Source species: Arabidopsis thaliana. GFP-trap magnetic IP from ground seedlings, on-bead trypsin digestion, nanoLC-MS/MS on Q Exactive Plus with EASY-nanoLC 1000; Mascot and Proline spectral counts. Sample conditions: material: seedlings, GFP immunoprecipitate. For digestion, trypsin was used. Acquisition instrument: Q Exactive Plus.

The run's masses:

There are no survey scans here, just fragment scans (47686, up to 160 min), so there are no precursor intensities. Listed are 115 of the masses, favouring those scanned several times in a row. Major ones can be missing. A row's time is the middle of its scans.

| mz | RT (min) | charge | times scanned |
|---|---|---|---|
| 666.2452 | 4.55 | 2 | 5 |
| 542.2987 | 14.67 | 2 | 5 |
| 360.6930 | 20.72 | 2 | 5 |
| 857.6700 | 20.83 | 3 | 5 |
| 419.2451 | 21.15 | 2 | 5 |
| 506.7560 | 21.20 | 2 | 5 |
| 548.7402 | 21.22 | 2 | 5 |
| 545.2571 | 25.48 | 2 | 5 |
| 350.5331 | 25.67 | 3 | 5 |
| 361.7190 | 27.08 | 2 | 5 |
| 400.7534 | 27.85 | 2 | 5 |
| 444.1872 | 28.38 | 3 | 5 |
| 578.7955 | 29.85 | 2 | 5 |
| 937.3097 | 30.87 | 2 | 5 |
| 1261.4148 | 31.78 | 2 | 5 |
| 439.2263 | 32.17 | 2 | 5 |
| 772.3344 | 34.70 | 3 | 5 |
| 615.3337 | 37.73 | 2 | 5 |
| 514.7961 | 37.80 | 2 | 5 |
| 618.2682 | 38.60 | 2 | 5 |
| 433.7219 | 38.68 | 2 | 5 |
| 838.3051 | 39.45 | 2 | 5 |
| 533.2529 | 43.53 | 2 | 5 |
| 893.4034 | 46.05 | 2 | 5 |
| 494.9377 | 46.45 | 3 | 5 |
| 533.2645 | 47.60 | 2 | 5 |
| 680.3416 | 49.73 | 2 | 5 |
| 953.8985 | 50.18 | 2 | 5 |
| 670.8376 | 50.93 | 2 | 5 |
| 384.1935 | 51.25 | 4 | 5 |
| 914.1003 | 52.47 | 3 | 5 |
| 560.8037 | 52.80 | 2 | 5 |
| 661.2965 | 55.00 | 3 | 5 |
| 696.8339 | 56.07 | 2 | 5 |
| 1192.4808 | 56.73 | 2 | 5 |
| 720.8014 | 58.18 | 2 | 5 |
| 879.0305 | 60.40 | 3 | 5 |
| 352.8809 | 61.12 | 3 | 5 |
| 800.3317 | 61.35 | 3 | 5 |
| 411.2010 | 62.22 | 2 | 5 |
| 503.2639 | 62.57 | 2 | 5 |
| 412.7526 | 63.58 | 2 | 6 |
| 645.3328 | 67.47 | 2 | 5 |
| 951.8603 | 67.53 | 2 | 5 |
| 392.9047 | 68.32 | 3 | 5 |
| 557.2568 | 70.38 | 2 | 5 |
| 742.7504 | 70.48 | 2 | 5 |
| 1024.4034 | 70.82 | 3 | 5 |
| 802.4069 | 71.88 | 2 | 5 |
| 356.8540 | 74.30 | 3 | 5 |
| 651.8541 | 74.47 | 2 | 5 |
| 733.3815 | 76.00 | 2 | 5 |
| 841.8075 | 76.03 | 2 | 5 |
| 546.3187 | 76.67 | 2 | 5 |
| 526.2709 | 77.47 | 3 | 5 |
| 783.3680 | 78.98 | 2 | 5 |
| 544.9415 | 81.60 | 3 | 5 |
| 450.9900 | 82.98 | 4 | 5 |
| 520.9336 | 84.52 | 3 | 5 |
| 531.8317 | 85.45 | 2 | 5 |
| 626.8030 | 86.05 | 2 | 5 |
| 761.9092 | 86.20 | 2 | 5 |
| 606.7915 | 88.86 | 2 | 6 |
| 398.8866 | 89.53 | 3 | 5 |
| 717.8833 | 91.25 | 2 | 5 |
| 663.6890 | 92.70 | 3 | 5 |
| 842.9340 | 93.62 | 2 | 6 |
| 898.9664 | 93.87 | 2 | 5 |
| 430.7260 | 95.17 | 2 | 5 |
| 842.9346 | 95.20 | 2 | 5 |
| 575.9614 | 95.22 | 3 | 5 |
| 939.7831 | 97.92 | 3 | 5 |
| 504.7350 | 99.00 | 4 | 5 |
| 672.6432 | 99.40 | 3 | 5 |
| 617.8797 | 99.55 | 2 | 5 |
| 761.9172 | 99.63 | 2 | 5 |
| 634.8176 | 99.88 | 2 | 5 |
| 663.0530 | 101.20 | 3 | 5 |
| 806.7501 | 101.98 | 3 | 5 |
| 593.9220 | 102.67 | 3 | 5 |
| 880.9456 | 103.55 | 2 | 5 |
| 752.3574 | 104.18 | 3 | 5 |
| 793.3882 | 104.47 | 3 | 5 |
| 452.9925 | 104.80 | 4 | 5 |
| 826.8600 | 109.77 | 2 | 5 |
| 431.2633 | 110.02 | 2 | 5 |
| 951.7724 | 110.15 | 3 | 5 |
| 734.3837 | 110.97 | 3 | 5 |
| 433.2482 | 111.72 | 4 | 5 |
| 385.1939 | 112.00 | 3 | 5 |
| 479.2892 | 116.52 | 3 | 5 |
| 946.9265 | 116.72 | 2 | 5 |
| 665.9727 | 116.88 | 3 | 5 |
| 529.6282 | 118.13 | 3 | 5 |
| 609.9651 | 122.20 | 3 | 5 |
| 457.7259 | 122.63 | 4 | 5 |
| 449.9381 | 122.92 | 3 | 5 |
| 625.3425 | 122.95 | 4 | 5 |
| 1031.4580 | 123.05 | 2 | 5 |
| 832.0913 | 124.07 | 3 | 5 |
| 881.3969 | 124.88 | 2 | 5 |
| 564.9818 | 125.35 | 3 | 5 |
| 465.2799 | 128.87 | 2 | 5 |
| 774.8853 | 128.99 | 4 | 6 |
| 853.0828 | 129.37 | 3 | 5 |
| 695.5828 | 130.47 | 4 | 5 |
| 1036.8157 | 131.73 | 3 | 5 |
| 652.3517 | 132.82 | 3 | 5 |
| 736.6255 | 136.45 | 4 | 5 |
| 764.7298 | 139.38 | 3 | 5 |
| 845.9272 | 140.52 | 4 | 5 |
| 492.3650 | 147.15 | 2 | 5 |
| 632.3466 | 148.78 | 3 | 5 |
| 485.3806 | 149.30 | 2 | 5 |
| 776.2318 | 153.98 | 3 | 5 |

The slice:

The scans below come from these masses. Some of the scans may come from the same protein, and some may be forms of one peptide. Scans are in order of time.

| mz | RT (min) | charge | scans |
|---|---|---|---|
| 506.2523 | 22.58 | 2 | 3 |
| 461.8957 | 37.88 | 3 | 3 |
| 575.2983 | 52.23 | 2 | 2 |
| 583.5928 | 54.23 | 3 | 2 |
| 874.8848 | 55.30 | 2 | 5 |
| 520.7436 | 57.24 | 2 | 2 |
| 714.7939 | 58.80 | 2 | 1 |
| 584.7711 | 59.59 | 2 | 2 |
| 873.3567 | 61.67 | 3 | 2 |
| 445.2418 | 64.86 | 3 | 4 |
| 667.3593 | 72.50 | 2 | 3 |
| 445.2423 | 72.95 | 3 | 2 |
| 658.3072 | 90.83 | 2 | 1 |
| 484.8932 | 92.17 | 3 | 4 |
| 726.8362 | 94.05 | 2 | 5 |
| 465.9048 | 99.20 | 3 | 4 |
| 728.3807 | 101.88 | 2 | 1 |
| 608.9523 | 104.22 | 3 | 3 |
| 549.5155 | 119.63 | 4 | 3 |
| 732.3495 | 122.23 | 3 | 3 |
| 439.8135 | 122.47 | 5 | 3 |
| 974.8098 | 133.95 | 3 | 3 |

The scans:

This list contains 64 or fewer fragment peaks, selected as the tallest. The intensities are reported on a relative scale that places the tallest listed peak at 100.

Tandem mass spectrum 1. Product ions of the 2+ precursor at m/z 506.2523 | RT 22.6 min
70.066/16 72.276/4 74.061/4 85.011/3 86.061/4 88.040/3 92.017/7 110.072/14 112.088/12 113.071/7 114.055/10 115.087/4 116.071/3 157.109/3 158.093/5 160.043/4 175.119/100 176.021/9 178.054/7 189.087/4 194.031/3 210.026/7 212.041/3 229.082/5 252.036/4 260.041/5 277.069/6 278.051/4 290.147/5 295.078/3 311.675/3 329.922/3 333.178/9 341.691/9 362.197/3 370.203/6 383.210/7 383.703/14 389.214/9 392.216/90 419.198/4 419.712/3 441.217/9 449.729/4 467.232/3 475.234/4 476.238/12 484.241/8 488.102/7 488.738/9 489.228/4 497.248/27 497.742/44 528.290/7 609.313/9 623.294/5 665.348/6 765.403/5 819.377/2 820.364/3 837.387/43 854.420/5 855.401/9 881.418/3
Marked peaks: immonium T = 74.061, a1+ = 86.061, immonium D = 88.040, immonium H = 110.072, immonium R-NH3 = 112.088, b1+ = 114.055, y1-H2O+ = 157.109, y1-NH3+ = 158.093, y1+ = 175.119, b2+ = 229.082, y2+ = 290.147, y5-NH3++ = 333.178, y5++ = 341.691, y6-H2O++ = 383.210, y6-NH3++ = 383.703, y3+ = 389.214, y6++ = 392.216, b7++ = 419.198, y7-NH3++ = 441.217, y7++ = 449.729, prec-H2O++ = 497.248, prec-NH3++ = 497.742, y4-NH3+ = 528.290, b5+ = 623.294, y5-NH3+ = 665.348, b7-H2O+ = 819.377, b7-NH3+ = 820.364, b7+ = 837.387, y7-NH3+ = 881.418
Interpretation: [Acetyl]-ADTHRVDR (prob. 0.99)

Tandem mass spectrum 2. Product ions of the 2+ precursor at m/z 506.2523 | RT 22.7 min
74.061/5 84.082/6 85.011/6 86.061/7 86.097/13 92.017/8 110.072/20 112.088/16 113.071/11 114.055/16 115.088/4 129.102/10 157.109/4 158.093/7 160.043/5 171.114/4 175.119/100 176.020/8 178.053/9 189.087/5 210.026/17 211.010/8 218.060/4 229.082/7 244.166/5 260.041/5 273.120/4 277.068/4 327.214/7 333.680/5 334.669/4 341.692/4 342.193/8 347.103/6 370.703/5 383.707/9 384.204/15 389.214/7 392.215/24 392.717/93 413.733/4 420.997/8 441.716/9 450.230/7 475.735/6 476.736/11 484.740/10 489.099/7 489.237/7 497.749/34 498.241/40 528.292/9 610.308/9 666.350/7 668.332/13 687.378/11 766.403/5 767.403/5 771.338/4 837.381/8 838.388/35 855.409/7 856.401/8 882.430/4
Same precursor as scan 1 and at about the same time. Shared peaks include that scan's b1+, b2+, b7+, y1+, y3+, y5++ and y6++.
Marked peaks: immonium T = 74.061, a1+ = 86.061, immonium H = 110.072, immonium R-NH3 = 112.088, b1+ = 114.055, y1-H2O+ = 157.109, y1-NH3+ = 158.093, y1+ = 175.119, b2+ = 229.082, y2-NH3+ = 273.120, y5++ = 341.692, y6-NH3++ = 383.707, y3+ = 389.214, y6++ = 392.215, y4-NH3+ = 528.292, y6-NH3+ = 766.403, b7+ = 837.381
Interpretation: [Acetyl]-ADTHRVDR (prob. 0.95)

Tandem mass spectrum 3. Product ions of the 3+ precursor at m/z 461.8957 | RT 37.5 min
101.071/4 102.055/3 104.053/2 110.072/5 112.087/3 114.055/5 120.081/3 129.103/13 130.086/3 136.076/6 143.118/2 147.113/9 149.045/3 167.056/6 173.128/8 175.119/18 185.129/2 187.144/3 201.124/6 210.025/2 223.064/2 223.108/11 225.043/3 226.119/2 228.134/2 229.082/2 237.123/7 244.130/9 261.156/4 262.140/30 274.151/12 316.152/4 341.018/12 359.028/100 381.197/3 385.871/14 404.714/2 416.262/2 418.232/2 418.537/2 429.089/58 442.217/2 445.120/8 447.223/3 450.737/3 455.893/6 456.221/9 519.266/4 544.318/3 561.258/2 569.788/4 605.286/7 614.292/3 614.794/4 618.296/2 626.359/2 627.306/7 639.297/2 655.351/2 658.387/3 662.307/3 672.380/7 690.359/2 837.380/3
Relative to scan 1, the neutral mass is about 372.18 Da heavier. Recurring here: that scan's b1+, b2+, b7+ and y1+. Moved by the same mass, divided by the ion's charge: that scan's b7++ to 605.286 (b10++ here).
Marked peaks: immonium H = 110.072, immonium R-NH3 = 112.087, b1+ = 114.055, y1+ = 175.119, b2+ = 229.082, y4++ = 274.151, y6++ = 381.197, y9+++ = 385.871, y7-NH3++ = 450.737, prec-H2O+++ = 455.893, prec-NH3+++ = 456.221, y8-NH3++ = 519.266, y9-NH3++ = 569.788, b10++ = 605.286, y10-NH3++ = 627.306, b7+ = 837.380
Interpretation: [Acetyl]-ADTHRVDRTDR (prob. 0.98)

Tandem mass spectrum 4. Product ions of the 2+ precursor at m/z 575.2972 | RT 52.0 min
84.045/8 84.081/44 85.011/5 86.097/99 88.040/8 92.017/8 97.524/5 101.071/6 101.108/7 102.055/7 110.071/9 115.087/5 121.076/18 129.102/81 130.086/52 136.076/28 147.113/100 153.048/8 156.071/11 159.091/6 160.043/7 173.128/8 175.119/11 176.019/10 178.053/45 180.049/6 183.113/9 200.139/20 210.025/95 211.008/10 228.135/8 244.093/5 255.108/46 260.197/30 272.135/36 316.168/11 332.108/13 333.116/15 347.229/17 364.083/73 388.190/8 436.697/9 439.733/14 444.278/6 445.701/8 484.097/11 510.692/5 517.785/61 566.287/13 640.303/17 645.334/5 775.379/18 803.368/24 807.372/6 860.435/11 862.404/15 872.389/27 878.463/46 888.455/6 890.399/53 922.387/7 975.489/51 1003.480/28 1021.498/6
Marked peaks: immonium K-NH3 = 84.081, immonium L/I = 86.097, a1+ = 88.040, immonium K = 101.108, y1-H2O+ = 129.102, y1-NH3+ = 130.086, immonium Y = 136.076, y1+ = 147.113, b2-NH3+ = 255.108, y2+ = 260.197, b2+ = 272.135, y3+ = 347.229, b8-H2O++ = 436.697, y8++ = 439.733, b8++ = 445.701, y9++ = 517.785, prec-H2O++ = 566.287, b6+ = 640.303, b7+ = 803.368, a8+ = 862.404, b8-H2O+ = 872.389, y8+ = 878.463, b8+ = 890.399, a9+ = 975.489, b9+ = 1003.480
Interpretation: DRPPSSYSLK (prob. 0.99)

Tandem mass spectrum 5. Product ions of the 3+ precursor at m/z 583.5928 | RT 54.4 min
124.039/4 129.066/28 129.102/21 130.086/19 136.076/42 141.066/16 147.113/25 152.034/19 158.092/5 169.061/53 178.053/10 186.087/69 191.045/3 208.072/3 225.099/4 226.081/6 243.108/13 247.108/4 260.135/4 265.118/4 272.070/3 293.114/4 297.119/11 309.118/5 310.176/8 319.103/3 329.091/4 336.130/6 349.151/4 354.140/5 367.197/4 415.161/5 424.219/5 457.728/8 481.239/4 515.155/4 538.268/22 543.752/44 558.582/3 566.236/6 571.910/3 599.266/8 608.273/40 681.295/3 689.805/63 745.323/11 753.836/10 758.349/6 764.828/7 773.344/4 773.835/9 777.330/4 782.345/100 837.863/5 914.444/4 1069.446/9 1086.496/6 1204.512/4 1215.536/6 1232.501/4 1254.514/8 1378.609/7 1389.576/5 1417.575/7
Marked peaks: y1-H2O+ = 129.102, y1-NH3+ = 130.086, immonium Y = 136.076, y1+ = 147.113, a2+ = 158.092, b2-NH3+ = 169.061, b2+ = 186.087, b3-H2O+ = 225.099, b3-NH3+ = 226.081, b3+ = 243.108, internal YE-CO = 265.118, internal YE = 293.114, y2+ = 310.176, internal GQY = 349.151, b4-NH3+ = 354.140, y3+ = 367.197, y4+ = 424.219, y9++ = 457.728, y5+ = 481.239, y11++ = 543.752, y12-H2O++ = 599.266, y12++ = 608.273, y13-NH3++ = 681.295, y13++ = 689.805, y14-NH3++ = 745.323, y14++ = 753.836, y8+ = 758.349, y15-H2O++ = 773.344, y15-NH3++ = 773.835, y15++ = 782.345, y16-NH3++ = 837.863, y9+ = 914.444, y11+ = 1086.496, y12+ = 1215.536, y13+ = 1378.609
Interpretation: GQGQYEGDRGYGGGGYK (prob. 0.99)

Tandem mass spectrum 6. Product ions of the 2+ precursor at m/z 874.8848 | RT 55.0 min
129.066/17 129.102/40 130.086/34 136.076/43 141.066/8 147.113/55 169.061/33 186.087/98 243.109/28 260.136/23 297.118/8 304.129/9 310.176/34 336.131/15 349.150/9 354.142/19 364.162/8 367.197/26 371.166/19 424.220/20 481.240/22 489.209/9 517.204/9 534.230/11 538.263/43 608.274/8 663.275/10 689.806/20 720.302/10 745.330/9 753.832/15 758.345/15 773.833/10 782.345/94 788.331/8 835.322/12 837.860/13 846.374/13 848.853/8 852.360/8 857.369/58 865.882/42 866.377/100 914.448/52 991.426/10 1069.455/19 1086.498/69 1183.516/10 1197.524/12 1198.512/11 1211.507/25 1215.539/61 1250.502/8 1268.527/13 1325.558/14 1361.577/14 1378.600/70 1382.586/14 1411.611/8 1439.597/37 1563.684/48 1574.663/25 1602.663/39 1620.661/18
The same neutral mass as scan 5, in a different charge state. Shared peaks include that scan's y9+, y11+, y12+, y12++, y13+, y13++, y14++ and y15++.
Marked peaks: y1-H2O+ = 129.102, y1-NH3+ = 130.086, immonium Y = 136.076, y1+ = 147.113, b2-NH3+ = 169.061, b2+ = 186.087, b3+ = 243.109, y2+ = 310.176, internal GQY = 349.150, b4-NH3+ = 354.142, y3+ = 367.197, b4+ = 371.166, y4+ = 424.220, y5+ = 481.240, b5-NH3+ = 517.204, b5+ = 534.230, y6+ = 538.263, y12++ = 608.274, b6+ = 663.275, y13++ = 689.806, b7+ = 720.302, y14++ = 753.832, y8+ = 758.345, y15-NH3++ = 773.833, y15++ = 782.345, b8+ = 835.322, y16-NH3++ = 837.860, y16++ = 846.374, prec-H2O++ = 865.882, prec-NH3++ = 866.377, y9+ = 914.448, b9+ = 991.426, y11+ = 1086.498, a11+ = 1183.516, y12-H2O+ = 1197.524, y12-NH3+ = 1198.512, b11+ = 1211.507, y12+ = 1215.539, b12+ = 1268.527, b13+ = 1325.558, y13-NH3+ = 1361.577, y13+ = 1378.600, b14+ = 1382.586, b15+ = 1439.597, y15+ = 1563.684, a16+ = 1574.663, b16+ = 1602.663
Interpretation: GQGQYEGDRGYGGGGYK (prob. 0.99)

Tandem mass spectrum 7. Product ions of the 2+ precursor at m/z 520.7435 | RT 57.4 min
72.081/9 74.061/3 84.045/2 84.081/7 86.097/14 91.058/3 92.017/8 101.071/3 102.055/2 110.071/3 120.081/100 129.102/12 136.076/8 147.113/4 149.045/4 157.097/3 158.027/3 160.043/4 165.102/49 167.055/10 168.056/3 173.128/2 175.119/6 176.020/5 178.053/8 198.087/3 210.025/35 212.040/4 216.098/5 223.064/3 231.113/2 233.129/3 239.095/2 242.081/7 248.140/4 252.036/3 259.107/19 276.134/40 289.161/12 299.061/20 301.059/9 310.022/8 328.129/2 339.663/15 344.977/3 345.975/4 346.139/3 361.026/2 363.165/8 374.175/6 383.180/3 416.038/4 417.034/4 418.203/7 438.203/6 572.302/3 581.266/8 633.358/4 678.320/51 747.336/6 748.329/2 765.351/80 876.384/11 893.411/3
Marked peaks: immonium E-H2O = 84.045, immonium Q = 101.071, immonium E = 102.055, immonium F = 120.081, immonium Y = 136.076, y1+ = 175.119, internal QS-H2O = 198.087, internal QS = 216.098, a2+ = 248.140, b2-NH3+ = 259.107, b2+ = 276.134, y3+ = 289.161, y6++ = 339.663, b3-NH3+ = 346.139, b3+ = 363.165, y7-H2O++ = 374.175, y7++ = 383.180, y4+ = 418.203, y8-H2O++ = 438.203, y5+ = 581.266, y6+ = 678.320, y7-H2O+ = 747.336, y7-NH3+ = 748.329, y7+ = 765.351, y8-NH3+ = 876.384, y8+ = 893.411
Interpretation: FQSPYEGGR (prob. 0.99)

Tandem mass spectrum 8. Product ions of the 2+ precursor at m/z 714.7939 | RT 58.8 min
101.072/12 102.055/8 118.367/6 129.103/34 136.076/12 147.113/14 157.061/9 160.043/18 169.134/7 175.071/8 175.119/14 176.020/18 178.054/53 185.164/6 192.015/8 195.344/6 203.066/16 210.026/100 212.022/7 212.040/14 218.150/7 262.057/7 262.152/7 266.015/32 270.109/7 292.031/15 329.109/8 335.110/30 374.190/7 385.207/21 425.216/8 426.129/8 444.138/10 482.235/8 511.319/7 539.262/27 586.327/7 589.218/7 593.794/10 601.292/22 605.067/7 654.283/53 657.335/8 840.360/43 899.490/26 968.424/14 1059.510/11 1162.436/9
Marked peaks: immonium Q = 101.072, immonium Y = 136.076, a2+ = 175.071, y1+ = 175.119, b2+ = 203.066, y2+ = 262.152, b4-H2O+ = 329.109, y3+ = 425.216, b5-NH3+ = 444.138, y4+ = 482.235, y5+ = 539.262, b6+ = 589.218, y6+ = 654.283, y7+ = 840.360, y8+ = 968.424
Interpretation: SDSGNQWN[Deamidated]GGYSR (prob. 0.99)

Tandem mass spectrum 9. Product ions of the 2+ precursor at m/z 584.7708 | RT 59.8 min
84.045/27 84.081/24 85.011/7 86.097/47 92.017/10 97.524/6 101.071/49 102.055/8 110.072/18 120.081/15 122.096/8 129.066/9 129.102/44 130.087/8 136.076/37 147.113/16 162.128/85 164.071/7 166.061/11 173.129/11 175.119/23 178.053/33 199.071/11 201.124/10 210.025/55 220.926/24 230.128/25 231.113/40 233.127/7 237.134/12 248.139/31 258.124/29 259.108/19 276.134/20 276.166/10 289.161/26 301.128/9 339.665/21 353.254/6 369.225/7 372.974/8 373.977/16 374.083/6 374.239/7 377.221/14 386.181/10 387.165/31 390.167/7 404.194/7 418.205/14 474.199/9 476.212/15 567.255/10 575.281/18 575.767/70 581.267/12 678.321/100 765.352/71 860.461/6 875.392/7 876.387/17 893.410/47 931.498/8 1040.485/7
Relative to scan 7, the neutral mass is about 128.05 Da heavier. Shared peaks include that scan's y1+, y3+, y4+, y5+, y6+, y6++, y7+ and y8+. Shifted by that mass: that scan's b2+ to 404.194 (b3+ here).
Marked peaks: immonium E-H2O = 84.045, a1+ = 101.071, immonium E = 102.055, immonium F = 120.081, immonium Y = 136.076, y1+ = 175.119, a2+ = 248.139, b2-H2O+ = 258.124, b2-NH3+ = 259.108, b2+ = 276.134, y3+ = 289.161, y6++ = 339.665, b3-H2O+ = 386.181, b3-NH3+ = 387.165, internal PYE = 390.167, b3+ = 404.194, y4+ = 418.205, b4-NH3+ = 474.199, internal QSPY = 476.212, prec-H2O++ = 575.767, y5+ = 581.267, y6+ = 678.321, y7+ = 765.352, y8-H2O+ = 875.392, y8-NH3+ = 876.387, y8+ = 893.410, y9+ = 1040.485
Interpretation: QFQSPYEGGR (prob. 0.99)

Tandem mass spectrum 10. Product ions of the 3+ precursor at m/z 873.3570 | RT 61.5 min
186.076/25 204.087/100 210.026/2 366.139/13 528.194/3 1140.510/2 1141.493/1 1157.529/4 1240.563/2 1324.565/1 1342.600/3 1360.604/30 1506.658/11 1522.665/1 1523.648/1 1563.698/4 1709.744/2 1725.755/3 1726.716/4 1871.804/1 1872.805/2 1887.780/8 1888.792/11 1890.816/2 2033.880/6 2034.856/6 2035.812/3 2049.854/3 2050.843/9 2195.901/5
Marked peaks: -
Interpretation: no confident match

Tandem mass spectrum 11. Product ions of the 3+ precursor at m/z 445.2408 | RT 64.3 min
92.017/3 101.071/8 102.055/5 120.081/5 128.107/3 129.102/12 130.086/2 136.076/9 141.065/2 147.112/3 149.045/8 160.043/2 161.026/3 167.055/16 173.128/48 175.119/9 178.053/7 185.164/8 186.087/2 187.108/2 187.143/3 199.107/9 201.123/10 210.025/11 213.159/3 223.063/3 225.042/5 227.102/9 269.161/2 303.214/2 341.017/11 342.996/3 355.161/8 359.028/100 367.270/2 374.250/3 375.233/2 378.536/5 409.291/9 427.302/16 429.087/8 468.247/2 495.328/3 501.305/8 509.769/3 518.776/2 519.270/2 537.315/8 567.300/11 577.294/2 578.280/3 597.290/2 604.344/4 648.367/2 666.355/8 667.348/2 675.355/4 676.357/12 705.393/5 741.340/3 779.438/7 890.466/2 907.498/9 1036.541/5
Marked peaks: immonium Q = 101.071, immonium E = 102.055, immonium Y = 136.076, a2+ = 173.128, y1+ = 175.119, b2+ = 201.123, y4++ = 269.161, y2+ = 303.214, internal PEQ = 355.161, y3+ = 374.250, y9+++ = 378.536, internal PEQL = 468.247, y8-H2O++ = 509.769, y8++ = 518.776, y4+ = 537.315, y9++ = 567.300, internal PEQLE = 597.290, y5+ = 666.355, y6+ = 779.438, y7-NH3+ = 890.466, y7+ = 907.498, y8+ = 1036.541
Interpretation: TVPEQLEYAKR (prob. 0.99)

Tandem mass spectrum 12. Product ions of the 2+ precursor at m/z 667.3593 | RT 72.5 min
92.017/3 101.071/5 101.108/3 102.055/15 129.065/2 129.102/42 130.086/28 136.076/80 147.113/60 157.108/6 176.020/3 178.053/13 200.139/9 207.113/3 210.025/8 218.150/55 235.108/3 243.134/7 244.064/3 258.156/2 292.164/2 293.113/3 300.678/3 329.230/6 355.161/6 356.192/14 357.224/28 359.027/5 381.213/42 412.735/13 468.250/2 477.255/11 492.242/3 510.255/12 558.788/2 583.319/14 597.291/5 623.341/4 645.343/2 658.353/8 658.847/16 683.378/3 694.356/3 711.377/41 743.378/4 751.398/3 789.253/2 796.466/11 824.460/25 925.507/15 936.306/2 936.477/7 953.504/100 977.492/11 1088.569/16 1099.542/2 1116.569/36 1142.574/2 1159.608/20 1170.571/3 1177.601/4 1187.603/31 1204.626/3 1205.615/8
Marked peaks: immonium Q = 101.071, immonium K = 101.108, immonium E = 102.055, y1-H2O+ = 129.102, y1-NH3+ = 130.086, immonium Y = 136.076, y1+ = 147.113, y2-H2O+ = 200.139, internal YA-CO = 207.113, y2+ = 218.150, internal YA = 235.108, internal LE = 243.134, b2+ = 258.156, b5++ = 292.164, internal EY = 293.113, a3+ = 329.230, internal PEQ = 355.161, b6++ = 356.192, b3+ = 357.224, y3+ = 381.213, b7++ = 412.735, b8-H2O++ = 468.250, b8++ = 477.255, y4-H2O+ = 492.242, y4+ = 510.255, b9++ = 558.788, b5+ = 583.319, internal PEQLE = 597.291, y5+ = 623.341, prec-H2O++ = 658.353, prec-NH3++ = 658.847, a6+ = 683.378, b6-NH3+ = 694.356, b6+ = 711.377, y6+ = 751.398, a7+ = 796.466, b7+ = 824.460, a8+ = 925.507, b8-NH3+ = 936.477, b8+ = 953.504, y8+ = 977.492, a9+ = 1088.569, b9-NH3+ = 1099.542, b9+ = 1116.569, y10-H2O+ = 1159.608, b10-NH3+ = 1170.571, y10+ = 1177.601, b10+ = 1187.603
Interpretation: RTVPEQLEYAK (prob. 0.99)

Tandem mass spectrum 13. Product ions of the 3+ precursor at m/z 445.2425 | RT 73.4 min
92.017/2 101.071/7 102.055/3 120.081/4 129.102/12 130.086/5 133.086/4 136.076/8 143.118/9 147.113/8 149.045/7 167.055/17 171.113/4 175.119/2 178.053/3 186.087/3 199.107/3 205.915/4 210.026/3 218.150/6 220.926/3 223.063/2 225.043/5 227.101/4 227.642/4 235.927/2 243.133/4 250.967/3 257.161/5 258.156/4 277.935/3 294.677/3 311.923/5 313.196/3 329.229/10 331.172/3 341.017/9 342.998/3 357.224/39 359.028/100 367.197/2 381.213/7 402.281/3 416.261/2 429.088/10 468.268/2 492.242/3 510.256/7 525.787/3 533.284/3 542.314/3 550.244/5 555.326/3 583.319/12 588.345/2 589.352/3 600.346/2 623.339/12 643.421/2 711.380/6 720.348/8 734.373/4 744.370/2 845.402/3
Same neutral mass as scan 12, in a different charge state. Shared peaks include scan 12's b3+, b5+, b6+, y1+, y2+, y3+, y4+ and y5+.
Marked peaks: immonium Q = 101.071, immonium E = 102.055, y1-H2O+ = 129.102, y1-NH3+ = 130.086, immonium Y = 136.076, y1+ = 147.113, y2+ = 218.150, b4++ = 227.642, b2+ = 258.156, a3+ = 329.229, b3+ = 357.224, y6-H2O++ = 367.197, y3+ = 381.213, y4-H2O+ = 492.242, y4+ = 510.256, a5+ = 555.326, b5+ = 583.319, y5+ = 623.339, b6+ = 711.380, y6-NH3+ = 734.373
Interpretation: RTVPEQLEYAK (prob. 0.99)

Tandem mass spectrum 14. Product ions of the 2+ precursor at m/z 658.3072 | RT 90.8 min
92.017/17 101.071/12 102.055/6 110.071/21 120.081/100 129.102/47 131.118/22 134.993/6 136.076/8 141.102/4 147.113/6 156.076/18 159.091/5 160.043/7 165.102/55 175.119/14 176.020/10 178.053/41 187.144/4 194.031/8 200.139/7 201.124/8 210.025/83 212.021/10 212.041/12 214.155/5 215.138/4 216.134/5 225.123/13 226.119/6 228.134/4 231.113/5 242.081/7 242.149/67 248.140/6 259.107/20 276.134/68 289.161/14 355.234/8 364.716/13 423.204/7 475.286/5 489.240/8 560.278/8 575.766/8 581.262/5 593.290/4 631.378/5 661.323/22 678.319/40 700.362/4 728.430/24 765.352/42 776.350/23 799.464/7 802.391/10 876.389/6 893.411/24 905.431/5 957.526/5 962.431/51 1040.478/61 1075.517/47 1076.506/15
Against scan 9, this peptide measures about 147.07 Da heavier. The peaks in common include scan 9's y1+, y3+, y5+, y6+, y7+, y8+ and y9+. Shifted by that mass: that scan's b2+ to 423.204 (b3+ here).
Marked peaks: immonium Q = 101.071, immonium E = 102.055, immonium F = 120.081, immonium Y = 136.076, y1+ = 175.119, a2+ = 248.140, b2-NH3+ = 259.107, b2+ = 276.134, y3+ = 289.161, b3+ = 423.204, y10-H2O++ = 575.766, y5+ = 581.262, y6+ = 678.319, y7+ = 765.352, y8-NH3+ = 876.389, y8+ = 893.411, y9+ = 1040.478
Interpretation: FQFQSPYEGGR (prob. 0.99)

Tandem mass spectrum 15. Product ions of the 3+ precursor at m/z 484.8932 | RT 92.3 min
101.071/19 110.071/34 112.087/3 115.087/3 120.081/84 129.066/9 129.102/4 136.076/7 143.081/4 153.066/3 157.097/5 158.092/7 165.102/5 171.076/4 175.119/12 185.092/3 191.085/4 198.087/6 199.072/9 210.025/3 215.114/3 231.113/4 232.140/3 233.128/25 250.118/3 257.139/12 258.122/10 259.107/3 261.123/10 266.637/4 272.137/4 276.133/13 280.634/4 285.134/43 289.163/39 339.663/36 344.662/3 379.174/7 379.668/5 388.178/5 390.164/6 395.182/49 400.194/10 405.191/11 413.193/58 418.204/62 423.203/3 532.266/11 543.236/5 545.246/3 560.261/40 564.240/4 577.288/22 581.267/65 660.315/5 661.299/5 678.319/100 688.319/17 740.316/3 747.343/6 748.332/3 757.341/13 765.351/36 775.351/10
Against scan 14, the neutral mass is about 137.06 Da heavier. Shared peaks include scan 14's y1+, y3+, y5+, y6+ and y7+. Shifted by that mass: scan 14's b2+ to 413.193 (b3+ here), b3+ to 560.261 (b4+ here).
Marked peaks: immonium Q = 101.071, immonium H = 110.071, immonium R-NH3 = 112.087, immonium F = 120.081, immonium Y = 136.076, internal SP-CO = 157.097, y1-NH3+ = 158.092, y1+ = 175.119, internal SP = 185.092, y2-NH3+ = 215.114, y2+ = 232.140, internal PY-CO = 233.128, a2+ = 257.139, internal PY = 261.123, y3-NH3+ = 272.137, internal FQ = 276.133, b4++ = 280.634, b2+ = 285.134, y3+ = 289.163, y6++ = 339.663, b5++ = 344.662, b6-H2O++ = 379.174, b6-NH3++ = 379.668, b6++ = 388.178, internal PYE = 390.164, b3-H2O+ = 395.182, y4-H2O+ = 400.194, b3+ = 413.193, y4+ = 418.204, internal FQF = 423.203, a4+ = 532.266, b4-NH3+ = 543.236, b4+ = 560.261, y5-NH3+ = 564.240, y5+ = 581.267, y6-H2O+ = 660.315, y6-NH3+ = 661.299, y6+ = 678.319, b5+ = 688.319, y7-H2O+ = 747.343, y7-NH3+ = 748.332, b6-H2O+ = 757.341, y7+ = 765.351, b6+ = 775.351
Interpretation: HFQFQSPYEGGR (prob. 0.99)

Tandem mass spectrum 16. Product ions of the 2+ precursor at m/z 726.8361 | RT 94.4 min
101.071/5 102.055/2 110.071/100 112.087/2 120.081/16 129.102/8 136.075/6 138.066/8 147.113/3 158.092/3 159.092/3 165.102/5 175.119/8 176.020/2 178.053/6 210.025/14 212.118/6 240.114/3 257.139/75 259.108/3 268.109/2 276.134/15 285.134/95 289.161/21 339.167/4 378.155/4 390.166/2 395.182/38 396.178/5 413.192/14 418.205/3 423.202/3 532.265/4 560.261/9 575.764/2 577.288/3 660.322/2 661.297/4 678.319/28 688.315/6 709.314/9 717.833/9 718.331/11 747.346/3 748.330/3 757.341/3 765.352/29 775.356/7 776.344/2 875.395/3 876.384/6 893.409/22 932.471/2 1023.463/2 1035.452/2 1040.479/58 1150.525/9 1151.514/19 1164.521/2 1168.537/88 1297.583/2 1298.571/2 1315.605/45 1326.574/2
Same neutral mass as scan 15, at another charge, but 2 min later. Recurring here: scan 15's b4+, b5+, b6+, y1+, y3+, y4+, y6+ and y7+.
Marked peaks: immonium Q = 101.071, immonium E = 102.055, immonium H = 110.071, immonium R-NH3 = 112.087, immonium F = 120.081, immonium Y = 136.075, y1-NH3+ = 158.092, y1+ = 175.119, a2+ = 257.139, internal FQ = 276.134, b2+ = 285.134, y3+ = 289.161, internal PYE = 390.166, b3-H2O+ = 395.182, b3+ = 413.192, y4+ = 418.205, internal FQF = 423.202, a4+ = 532.265, b4+ = 560.261, y10-H2O++ = 575.764, a5+ = 660.322, y6-NH3+ = 661.297, y6+ = 678.319, b5+ = 688.315, prec-H2O++ = 717.833, prec-H2O++ M+1 = 718.331, y7-H2O+ = 747.346, y7-NH3+ = 748.330, b6-H2O+ = 757.341, y7+ = 765.352, b6+ = 775.356, y8-H2O+ = 875.395, y8-NH3+ = 876.384, y8+ = 893.409, y9+ = 1040.479, y10-H2O+ = 1150.525, y10-NH3+ = 1151.514, y10+ = 1168.537, y11-H2O+ = 1297.583, y11-NH3+ = 1298.571, y11+ = 1315.605
Interpretation: HFQFQSPYEGGR (prob. 0.99)

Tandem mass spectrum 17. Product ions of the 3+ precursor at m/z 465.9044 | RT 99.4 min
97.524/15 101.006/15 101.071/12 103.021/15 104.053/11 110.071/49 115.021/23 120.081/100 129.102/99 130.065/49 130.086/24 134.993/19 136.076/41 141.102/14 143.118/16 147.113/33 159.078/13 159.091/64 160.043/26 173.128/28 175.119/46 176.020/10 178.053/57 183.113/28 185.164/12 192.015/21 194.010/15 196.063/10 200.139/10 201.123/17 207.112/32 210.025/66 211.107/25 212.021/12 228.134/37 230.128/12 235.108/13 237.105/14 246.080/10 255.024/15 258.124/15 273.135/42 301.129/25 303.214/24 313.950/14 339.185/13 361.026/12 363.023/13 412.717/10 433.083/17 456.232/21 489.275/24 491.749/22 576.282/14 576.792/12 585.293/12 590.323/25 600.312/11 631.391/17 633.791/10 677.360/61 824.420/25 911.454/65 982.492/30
Marked peaks: immonium F = 120.081, immonium W = 159.091, y1+ = 175.119, a2+ = 200.139, b2-NH3+ = 211.107, b2+ = 228.134, y2+ = 303.214, y6++ = 339.185, y7++ = 412.717, y8++ = 456.232, y4+ = 489.275, y9++ = 491.749, y10-NH3++ = 576.282, y5+ = 590.323, y6+ = 677.360, y7+ = 824.420, y8+ = 911.454, y9+ = 982.492
Interpretation: LNWASFSTGEKR (prob. 0.50); alternatively INWASFSTGEKR (prob. 0.50)

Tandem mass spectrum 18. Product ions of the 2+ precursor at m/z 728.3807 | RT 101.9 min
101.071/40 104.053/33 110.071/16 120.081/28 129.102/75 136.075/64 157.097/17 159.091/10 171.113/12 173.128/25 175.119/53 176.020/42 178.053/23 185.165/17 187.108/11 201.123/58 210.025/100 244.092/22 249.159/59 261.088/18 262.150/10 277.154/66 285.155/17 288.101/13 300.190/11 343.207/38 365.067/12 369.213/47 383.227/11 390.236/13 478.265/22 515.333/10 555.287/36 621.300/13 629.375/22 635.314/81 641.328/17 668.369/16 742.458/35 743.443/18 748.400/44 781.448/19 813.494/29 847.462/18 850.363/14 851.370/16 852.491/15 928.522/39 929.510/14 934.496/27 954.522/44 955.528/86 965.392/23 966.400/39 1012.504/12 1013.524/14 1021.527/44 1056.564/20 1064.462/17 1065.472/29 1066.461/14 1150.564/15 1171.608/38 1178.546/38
Marked peaks: immonium Q = 101.071, a2+ = 129.102, b2+ = 157.097, y1+ = 175.119, b3+ = 285.155, y4+ = 515.333, y5+ = 629.375, y11-H2O++ = 641.328, y6+ = 742.458, y7+ = 813.494, y8+ = 928.522, y10+ = 1171.608
Interpretation: GVQDQDALNNLIR (prob. 0.99)

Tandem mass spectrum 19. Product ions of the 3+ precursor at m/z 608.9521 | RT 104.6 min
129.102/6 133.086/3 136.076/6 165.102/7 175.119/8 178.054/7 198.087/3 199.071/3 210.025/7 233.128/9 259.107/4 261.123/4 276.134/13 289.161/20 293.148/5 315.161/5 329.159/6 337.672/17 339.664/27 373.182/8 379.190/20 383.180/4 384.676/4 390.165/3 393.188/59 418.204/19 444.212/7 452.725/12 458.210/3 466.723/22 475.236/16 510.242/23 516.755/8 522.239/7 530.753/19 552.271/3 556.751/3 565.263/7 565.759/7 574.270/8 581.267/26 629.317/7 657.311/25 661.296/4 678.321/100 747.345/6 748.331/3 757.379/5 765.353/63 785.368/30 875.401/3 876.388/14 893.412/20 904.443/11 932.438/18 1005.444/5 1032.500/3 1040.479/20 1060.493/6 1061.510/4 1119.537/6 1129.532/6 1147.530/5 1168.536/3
Compared with scan 15, this peptide measures about 372.18 Da heavier. The peaks in common include that scan's y1+, y3+, y4+, y5+, y6+, y6++ and y7+. Moved by the same mass, divided by the ion's charge: that scan's b2+ to 657.311 (b5+ here), b3+ to 785.368 (b6+ here), b4+ to 932.438 (b7+ here), b4++ to 466.723 (b7++ here), b5+ to 1060.493 (b8+ here).
Marked peaks: immonium Y = 136.076, y1+ = 175.119, b2-H2O+ = 199.071, internal PY-CO = 233.128, internal PY = 261.123, internal FQ = 276.134, y3+ = 289.161, b5++ = 329.159, y6++ = 339.664, b3+ = 373.182, y7++ = 383.180, b6-NH3++ = 384.676, internal PYE = 390.165, b6++ = 393.188, y4+ = 418.204, b7-NH3++ = 458.210, b7++ = 466.723, b4+ = 510.242, b8-NH3++ = 522.239, b8++ = 530.753, b9-H2O++ = 565.263, b9-NH3++ = 565.759, b9++ = 574.270, y5+ = 581.267, a5+ = 629.317, b5+ = 657.311, y6-NH3+ = 661.296, y6+ = 678.321, y7-H2O+ = 747.345, y7-NH3+ = 748.331, a6+ = 757.379, y7+ = 765.353, b6+ = 785.368, y8-H2O+ = 875.401, y8-NH3+ = 876.388, y8+ = 893.412, a7+ = 904.443, b7+ = 932.438, a8+ = 1032.500, y9+ = 1040.479, b8+ = 1060.493, a9+ = 1119.537, b9+ = 1147.530, y10+ = 1168.536
Interpretation: TDRHFQFQSPYEGGR (prob. 0.99)

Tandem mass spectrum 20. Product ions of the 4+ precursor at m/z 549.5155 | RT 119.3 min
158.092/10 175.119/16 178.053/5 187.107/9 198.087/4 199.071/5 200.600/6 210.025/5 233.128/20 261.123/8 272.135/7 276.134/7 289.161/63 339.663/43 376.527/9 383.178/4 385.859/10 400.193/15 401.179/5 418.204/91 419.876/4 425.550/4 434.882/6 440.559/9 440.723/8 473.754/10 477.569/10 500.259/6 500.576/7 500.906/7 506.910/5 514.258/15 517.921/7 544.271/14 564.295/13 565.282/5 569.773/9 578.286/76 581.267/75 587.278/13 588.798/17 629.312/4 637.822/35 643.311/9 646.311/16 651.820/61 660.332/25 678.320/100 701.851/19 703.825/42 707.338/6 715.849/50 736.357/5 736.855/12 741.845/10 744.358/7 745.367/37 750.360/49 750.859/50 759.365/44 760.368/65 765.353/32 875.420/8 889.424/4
Relative to scan 19, the neutral mass is about 370.20 Da heavier. The peaks in common include scan 19's y1+, y3+, y4+, y5+, y6+, y6++, y7+ and y7++. Shifted by that mass, divided by the ion's charge: scan 19's b5++ to 514.258 (b8++ here), b6++ to 578.286 (b9++ here), b7++ to 651.820 (b10++ here), b8++ to 715.849 (b11++ here), b9++ to 759.365 (b12++ here).
Marked peaks: y1-NH3+ = 158.092, y1+ = 175.119, a2+ = 187.107, y4-H2O++ = 200.600, internal PY-CO = 233.128, internal PY = 261.123, y3-NH3+ = 272.135, internal FQ = 276.134, y3+ = 289.161, y6++ = 339.663, y7++ = 383.178, b9+++ = 385.859, y4-H2O+ = 400.193, y4-NH3+ = 401.179, y4+ = 418.204, b10+++ = 434.882, b7++ = 440.723, b11+++ = 477.569, b8++ = 514.258, b9-NH3++ = 569.773, b9++ = 578.286, y5+ = 581.267, b5+ = 587.278, b10-NH3++ = 643.311, b10++ = 651.820, y6+ = 678.320, b11-NH3++ = 707.338, b11++ = 715.849, b12-H2O++ = 750.360, b12-H2O++ M+1 = 750.859, b12++ = 759.365, y7+ = 765.353, b14++ = 889.424
Interpretation: VDRTDRHFQFQSPYEGGR (prob. 0.99)

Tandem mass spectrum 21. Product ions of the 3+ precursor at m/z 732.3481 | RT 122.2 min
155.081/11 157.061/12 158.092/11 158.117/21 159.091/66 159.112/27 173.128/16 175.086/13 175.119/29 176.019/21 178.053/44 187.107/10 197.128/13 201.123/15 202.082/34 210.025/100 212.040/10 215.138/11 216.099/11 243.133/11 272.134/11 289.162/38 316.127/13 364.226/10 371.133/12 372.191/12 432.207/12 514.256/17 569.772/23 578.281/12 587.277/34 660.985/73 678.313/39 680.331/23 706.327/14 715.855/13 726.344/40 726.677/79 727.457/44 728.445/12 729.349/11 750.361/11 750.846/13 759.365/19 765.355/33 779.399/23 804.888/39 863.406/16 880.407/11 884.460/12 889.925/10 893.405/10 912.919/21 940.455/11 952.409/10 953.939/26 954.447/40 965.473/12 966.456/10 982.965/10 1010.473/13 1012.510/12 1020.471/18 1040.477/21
Same neutral mass as scan 20, in a different charge state, but 3 min later. Shared peaks include that scan's b8++, b9++, b11++, b12++, y1+, y3+, y6+ and y7+.
Marked peaks: y1-NH3+ = 158.092, y1+ = 175.119, a2+ = 187.107, internal QS = 216.099, y3-NH3+ = 272.134, y3+ = 289.162, b6++ = 372.191, b7-NH3++ = 432.207, b8++ = 514.256, b9-NH3++ = 569.772, b9++ = 578.281, b5+ = 587.277, y16+++ = 660.985, y6+ = 678.313, b11++ = 715.855, prec-H2O+++ = 726.344, prec-NH3+++ = 726.677, b12-H2O++ = 750.361, b12-NH3++ = 750.846, b12++ = 759.365, y7+ = 765.355, y13++ = 804.888, b7-NH3+ = 863.406, b14-H2O++ = 880.407, y8+ = 893.405, y15++ = 912.919, b15++ = 953.939, b15++ M+1 = 954.447, b8-NH3+ = 1010.473, y9+ = 1040.477
Interpretation: VDRTDRHFQFQSPYEGGR (prob. 0.99)

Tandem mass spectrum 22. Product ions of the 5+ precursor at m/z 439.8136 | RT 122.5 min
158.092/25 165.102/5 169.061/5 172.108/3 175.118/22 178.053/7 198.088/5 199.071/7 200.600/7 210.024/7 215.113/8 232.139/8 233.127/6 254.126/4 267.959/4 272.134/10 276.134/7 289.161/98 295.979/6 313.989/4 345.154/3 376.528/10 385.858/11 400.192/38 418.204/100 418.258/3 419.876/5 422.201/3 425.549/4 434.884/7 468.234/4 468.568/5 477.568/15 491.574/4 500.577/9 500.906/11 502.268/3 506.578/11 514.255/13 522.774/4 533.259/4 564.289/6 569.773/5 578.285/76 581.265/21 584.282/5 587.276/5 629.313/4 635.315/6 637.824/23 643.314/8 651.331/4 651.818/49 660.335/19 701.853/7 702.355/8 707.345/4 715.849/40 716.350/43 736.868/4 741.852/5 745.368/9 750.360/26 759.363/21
The same neutral mass as scan 20, in a different charge state, but 3 min later. The peaks in common include scan 20's b10+++, b11++, b11+++, b12++, y1+, y3+, y4+ and y5+.
Marked peaks: y1-NH3+ = 158.092, y1+ = 175.118, y4-H2O++ = 200.600, y2-NH3+ = 215.113, y2+ = 232.139, y3-NH3+ = 272.134, internal FQ = 276.134, y3+ = 289.161, b9+++ = 385.858, y4-H2O+ = 400.192, y4+ = 418.204, b10+++ = 434.884, b11+++ = 477.568, b12+++ = 506.578, b8++ = 514.255, b9-NH3++ = 569.773, b9++ = 578.285, y5+ = 581.265, b5+ = 587.276, b10++ = 651.818, b11++ = 715.849, b11++ M+1 = 716.350, b12-H2O++ = 750.360, b12++ = 759.363
Interpretation: VDRTDRHFQFQSPYEGGR (prob. 0.99)

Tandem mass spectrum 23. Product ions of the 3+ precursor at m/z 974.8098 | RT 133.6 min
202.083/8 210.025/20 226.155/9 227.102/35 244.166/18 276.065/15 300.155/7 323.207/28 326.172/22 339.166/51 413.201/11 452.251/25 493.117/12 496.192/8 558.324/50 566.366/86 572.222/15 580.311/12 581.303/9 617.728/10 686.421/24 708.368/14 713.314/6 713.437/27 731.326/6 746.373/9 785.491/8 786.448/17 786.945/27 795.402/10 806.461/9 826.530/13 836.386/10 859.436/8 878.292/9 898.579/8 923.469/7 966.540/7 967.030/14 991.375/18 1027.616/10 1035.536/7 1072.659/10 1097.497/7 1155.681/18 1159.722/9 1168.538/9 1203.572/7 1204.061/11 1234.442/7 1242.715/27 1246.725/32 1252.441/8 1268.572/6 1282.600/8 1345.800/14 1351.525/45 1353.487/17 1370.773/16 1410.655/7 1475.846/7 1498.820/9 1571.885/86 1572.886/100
Marked peaks: y2-H2O+ = 226.155, y2+ = 244.166, b2+ = 276.065, internal PPK = 323.207, internal VPE = 326.172, internal PEVS = 413.201, b4+ = 493.117, b8++ = 496.192, y5+ = 566.366, b10-H2O++ = 617.728, y6+ = 713.437, internal PC[Carbamidomethyl]IC[Carbamidomethyl]TV = 731.326, y14++ = 786.448, y14++ M+1 = 786.945, y7+ = 826.530, b7+ = 878.292, b8+ = 991.375, y9+ = 1072.659, b10-H2O+ = 1234.442, y11+ = 1246.725, b10+ = 1252.441, y12+ = 1345.800, b11+ = 1351.525, y14+ = 1571.885, y14+ M+1 = 1572.886
Interpretation: DC[Carbamidomethyl]GC[Carbamidomethyl]KPC[Carbamidomethyl]IC[Carbamidomethyl]TVPEVSSVFIFPPKPK (prob. 0.99)

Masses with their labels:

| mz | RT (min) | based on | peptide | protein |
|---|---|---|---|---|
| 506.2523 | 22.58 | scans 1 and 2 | [Acetyl]-ADTHRVDR | At5g40420 |
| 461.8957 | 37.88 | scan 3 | [Acetyl]-ADTHRVDRTDR | At5g40420 |
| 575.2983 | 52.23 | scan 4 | DRPPSSYSLK | MATH domain-containing protein (A0A384KW99) |
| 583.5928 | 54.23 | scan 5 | GQGQYEGDRGYGGGGYK | At5g40420 |
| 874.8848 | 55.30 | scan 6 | GQGQYEGDRGYGGGGYK | At5g40420 |
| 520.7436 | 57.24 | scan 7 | FQSPYEGGR | At5g40420 |
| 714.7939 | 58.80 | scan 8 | SDSGNQWN[Deamidated]GGYSR | RBP47A |
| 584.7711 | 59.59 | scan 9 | QFQSPYEGGR | At5g40420 |
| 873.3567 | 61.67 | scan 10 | no label | - |
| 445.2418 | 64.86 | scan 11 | TVPEQLEYAKR | At5g40420 |
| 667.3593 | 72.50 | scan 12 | RTVPEQLEYAK | At5g40420 |
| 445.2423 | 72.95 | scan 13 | RTVPEQLEYAK | At5g40420 |
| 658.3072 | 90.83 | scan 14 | FQFQSPYEGGR | At5g40420 |
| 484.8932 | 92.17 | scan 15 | HFQFQSPYEGGR | At5g40420 |
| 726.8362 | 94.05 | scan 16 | HFQFQSPYEGGR | At5g40420 |
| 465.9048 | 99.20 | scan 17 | LNWASFSTGEKR (I or L uncertain) | RBP47A (or a close relative) |
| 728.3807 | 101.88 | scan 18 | GVQDQDALNNLIR | At2g37230 |
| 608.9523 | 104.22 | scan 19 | TDRHFQFQSPYEGGR | At5g40420 |
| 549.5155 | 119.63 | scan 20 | VDRTDRHFQFQSPYEGGR | At5g40420 |
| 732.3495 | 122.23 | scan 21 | VDRTDRHFQFQSPYEGGR | At5g40420 |
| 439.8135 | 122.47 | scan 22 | VDRTDRHFQFQSPYEGGR | At5g40420 |
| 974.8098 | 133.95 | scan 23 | DC[Carbamidomethyl]GC[Carbamidomethyl]KPC[Carbamidomethyl]IC[Carbamidomethyl]TVPEVSSVFIFPPKPK | - |

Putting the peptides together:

- Scans 1, 2, 3, 5, 6, 7, 9, 11, 12, 13, 14, 15, 16, 19, 20, 21 and 22: 11 peptides of Oleosin 21.2 kDa (At5g40420, Q39165). These scans cover residues 2-41 and 136-147 of its 199 residues.
- Scans 8 and 17: 2 peptides of Polyadenylate-binding protein RBP47A (RBP47A, F4I3B3). These scans cover residues 194-205 and 406-418 of its 445 residues. 1 of the peptides could also come from a close relative.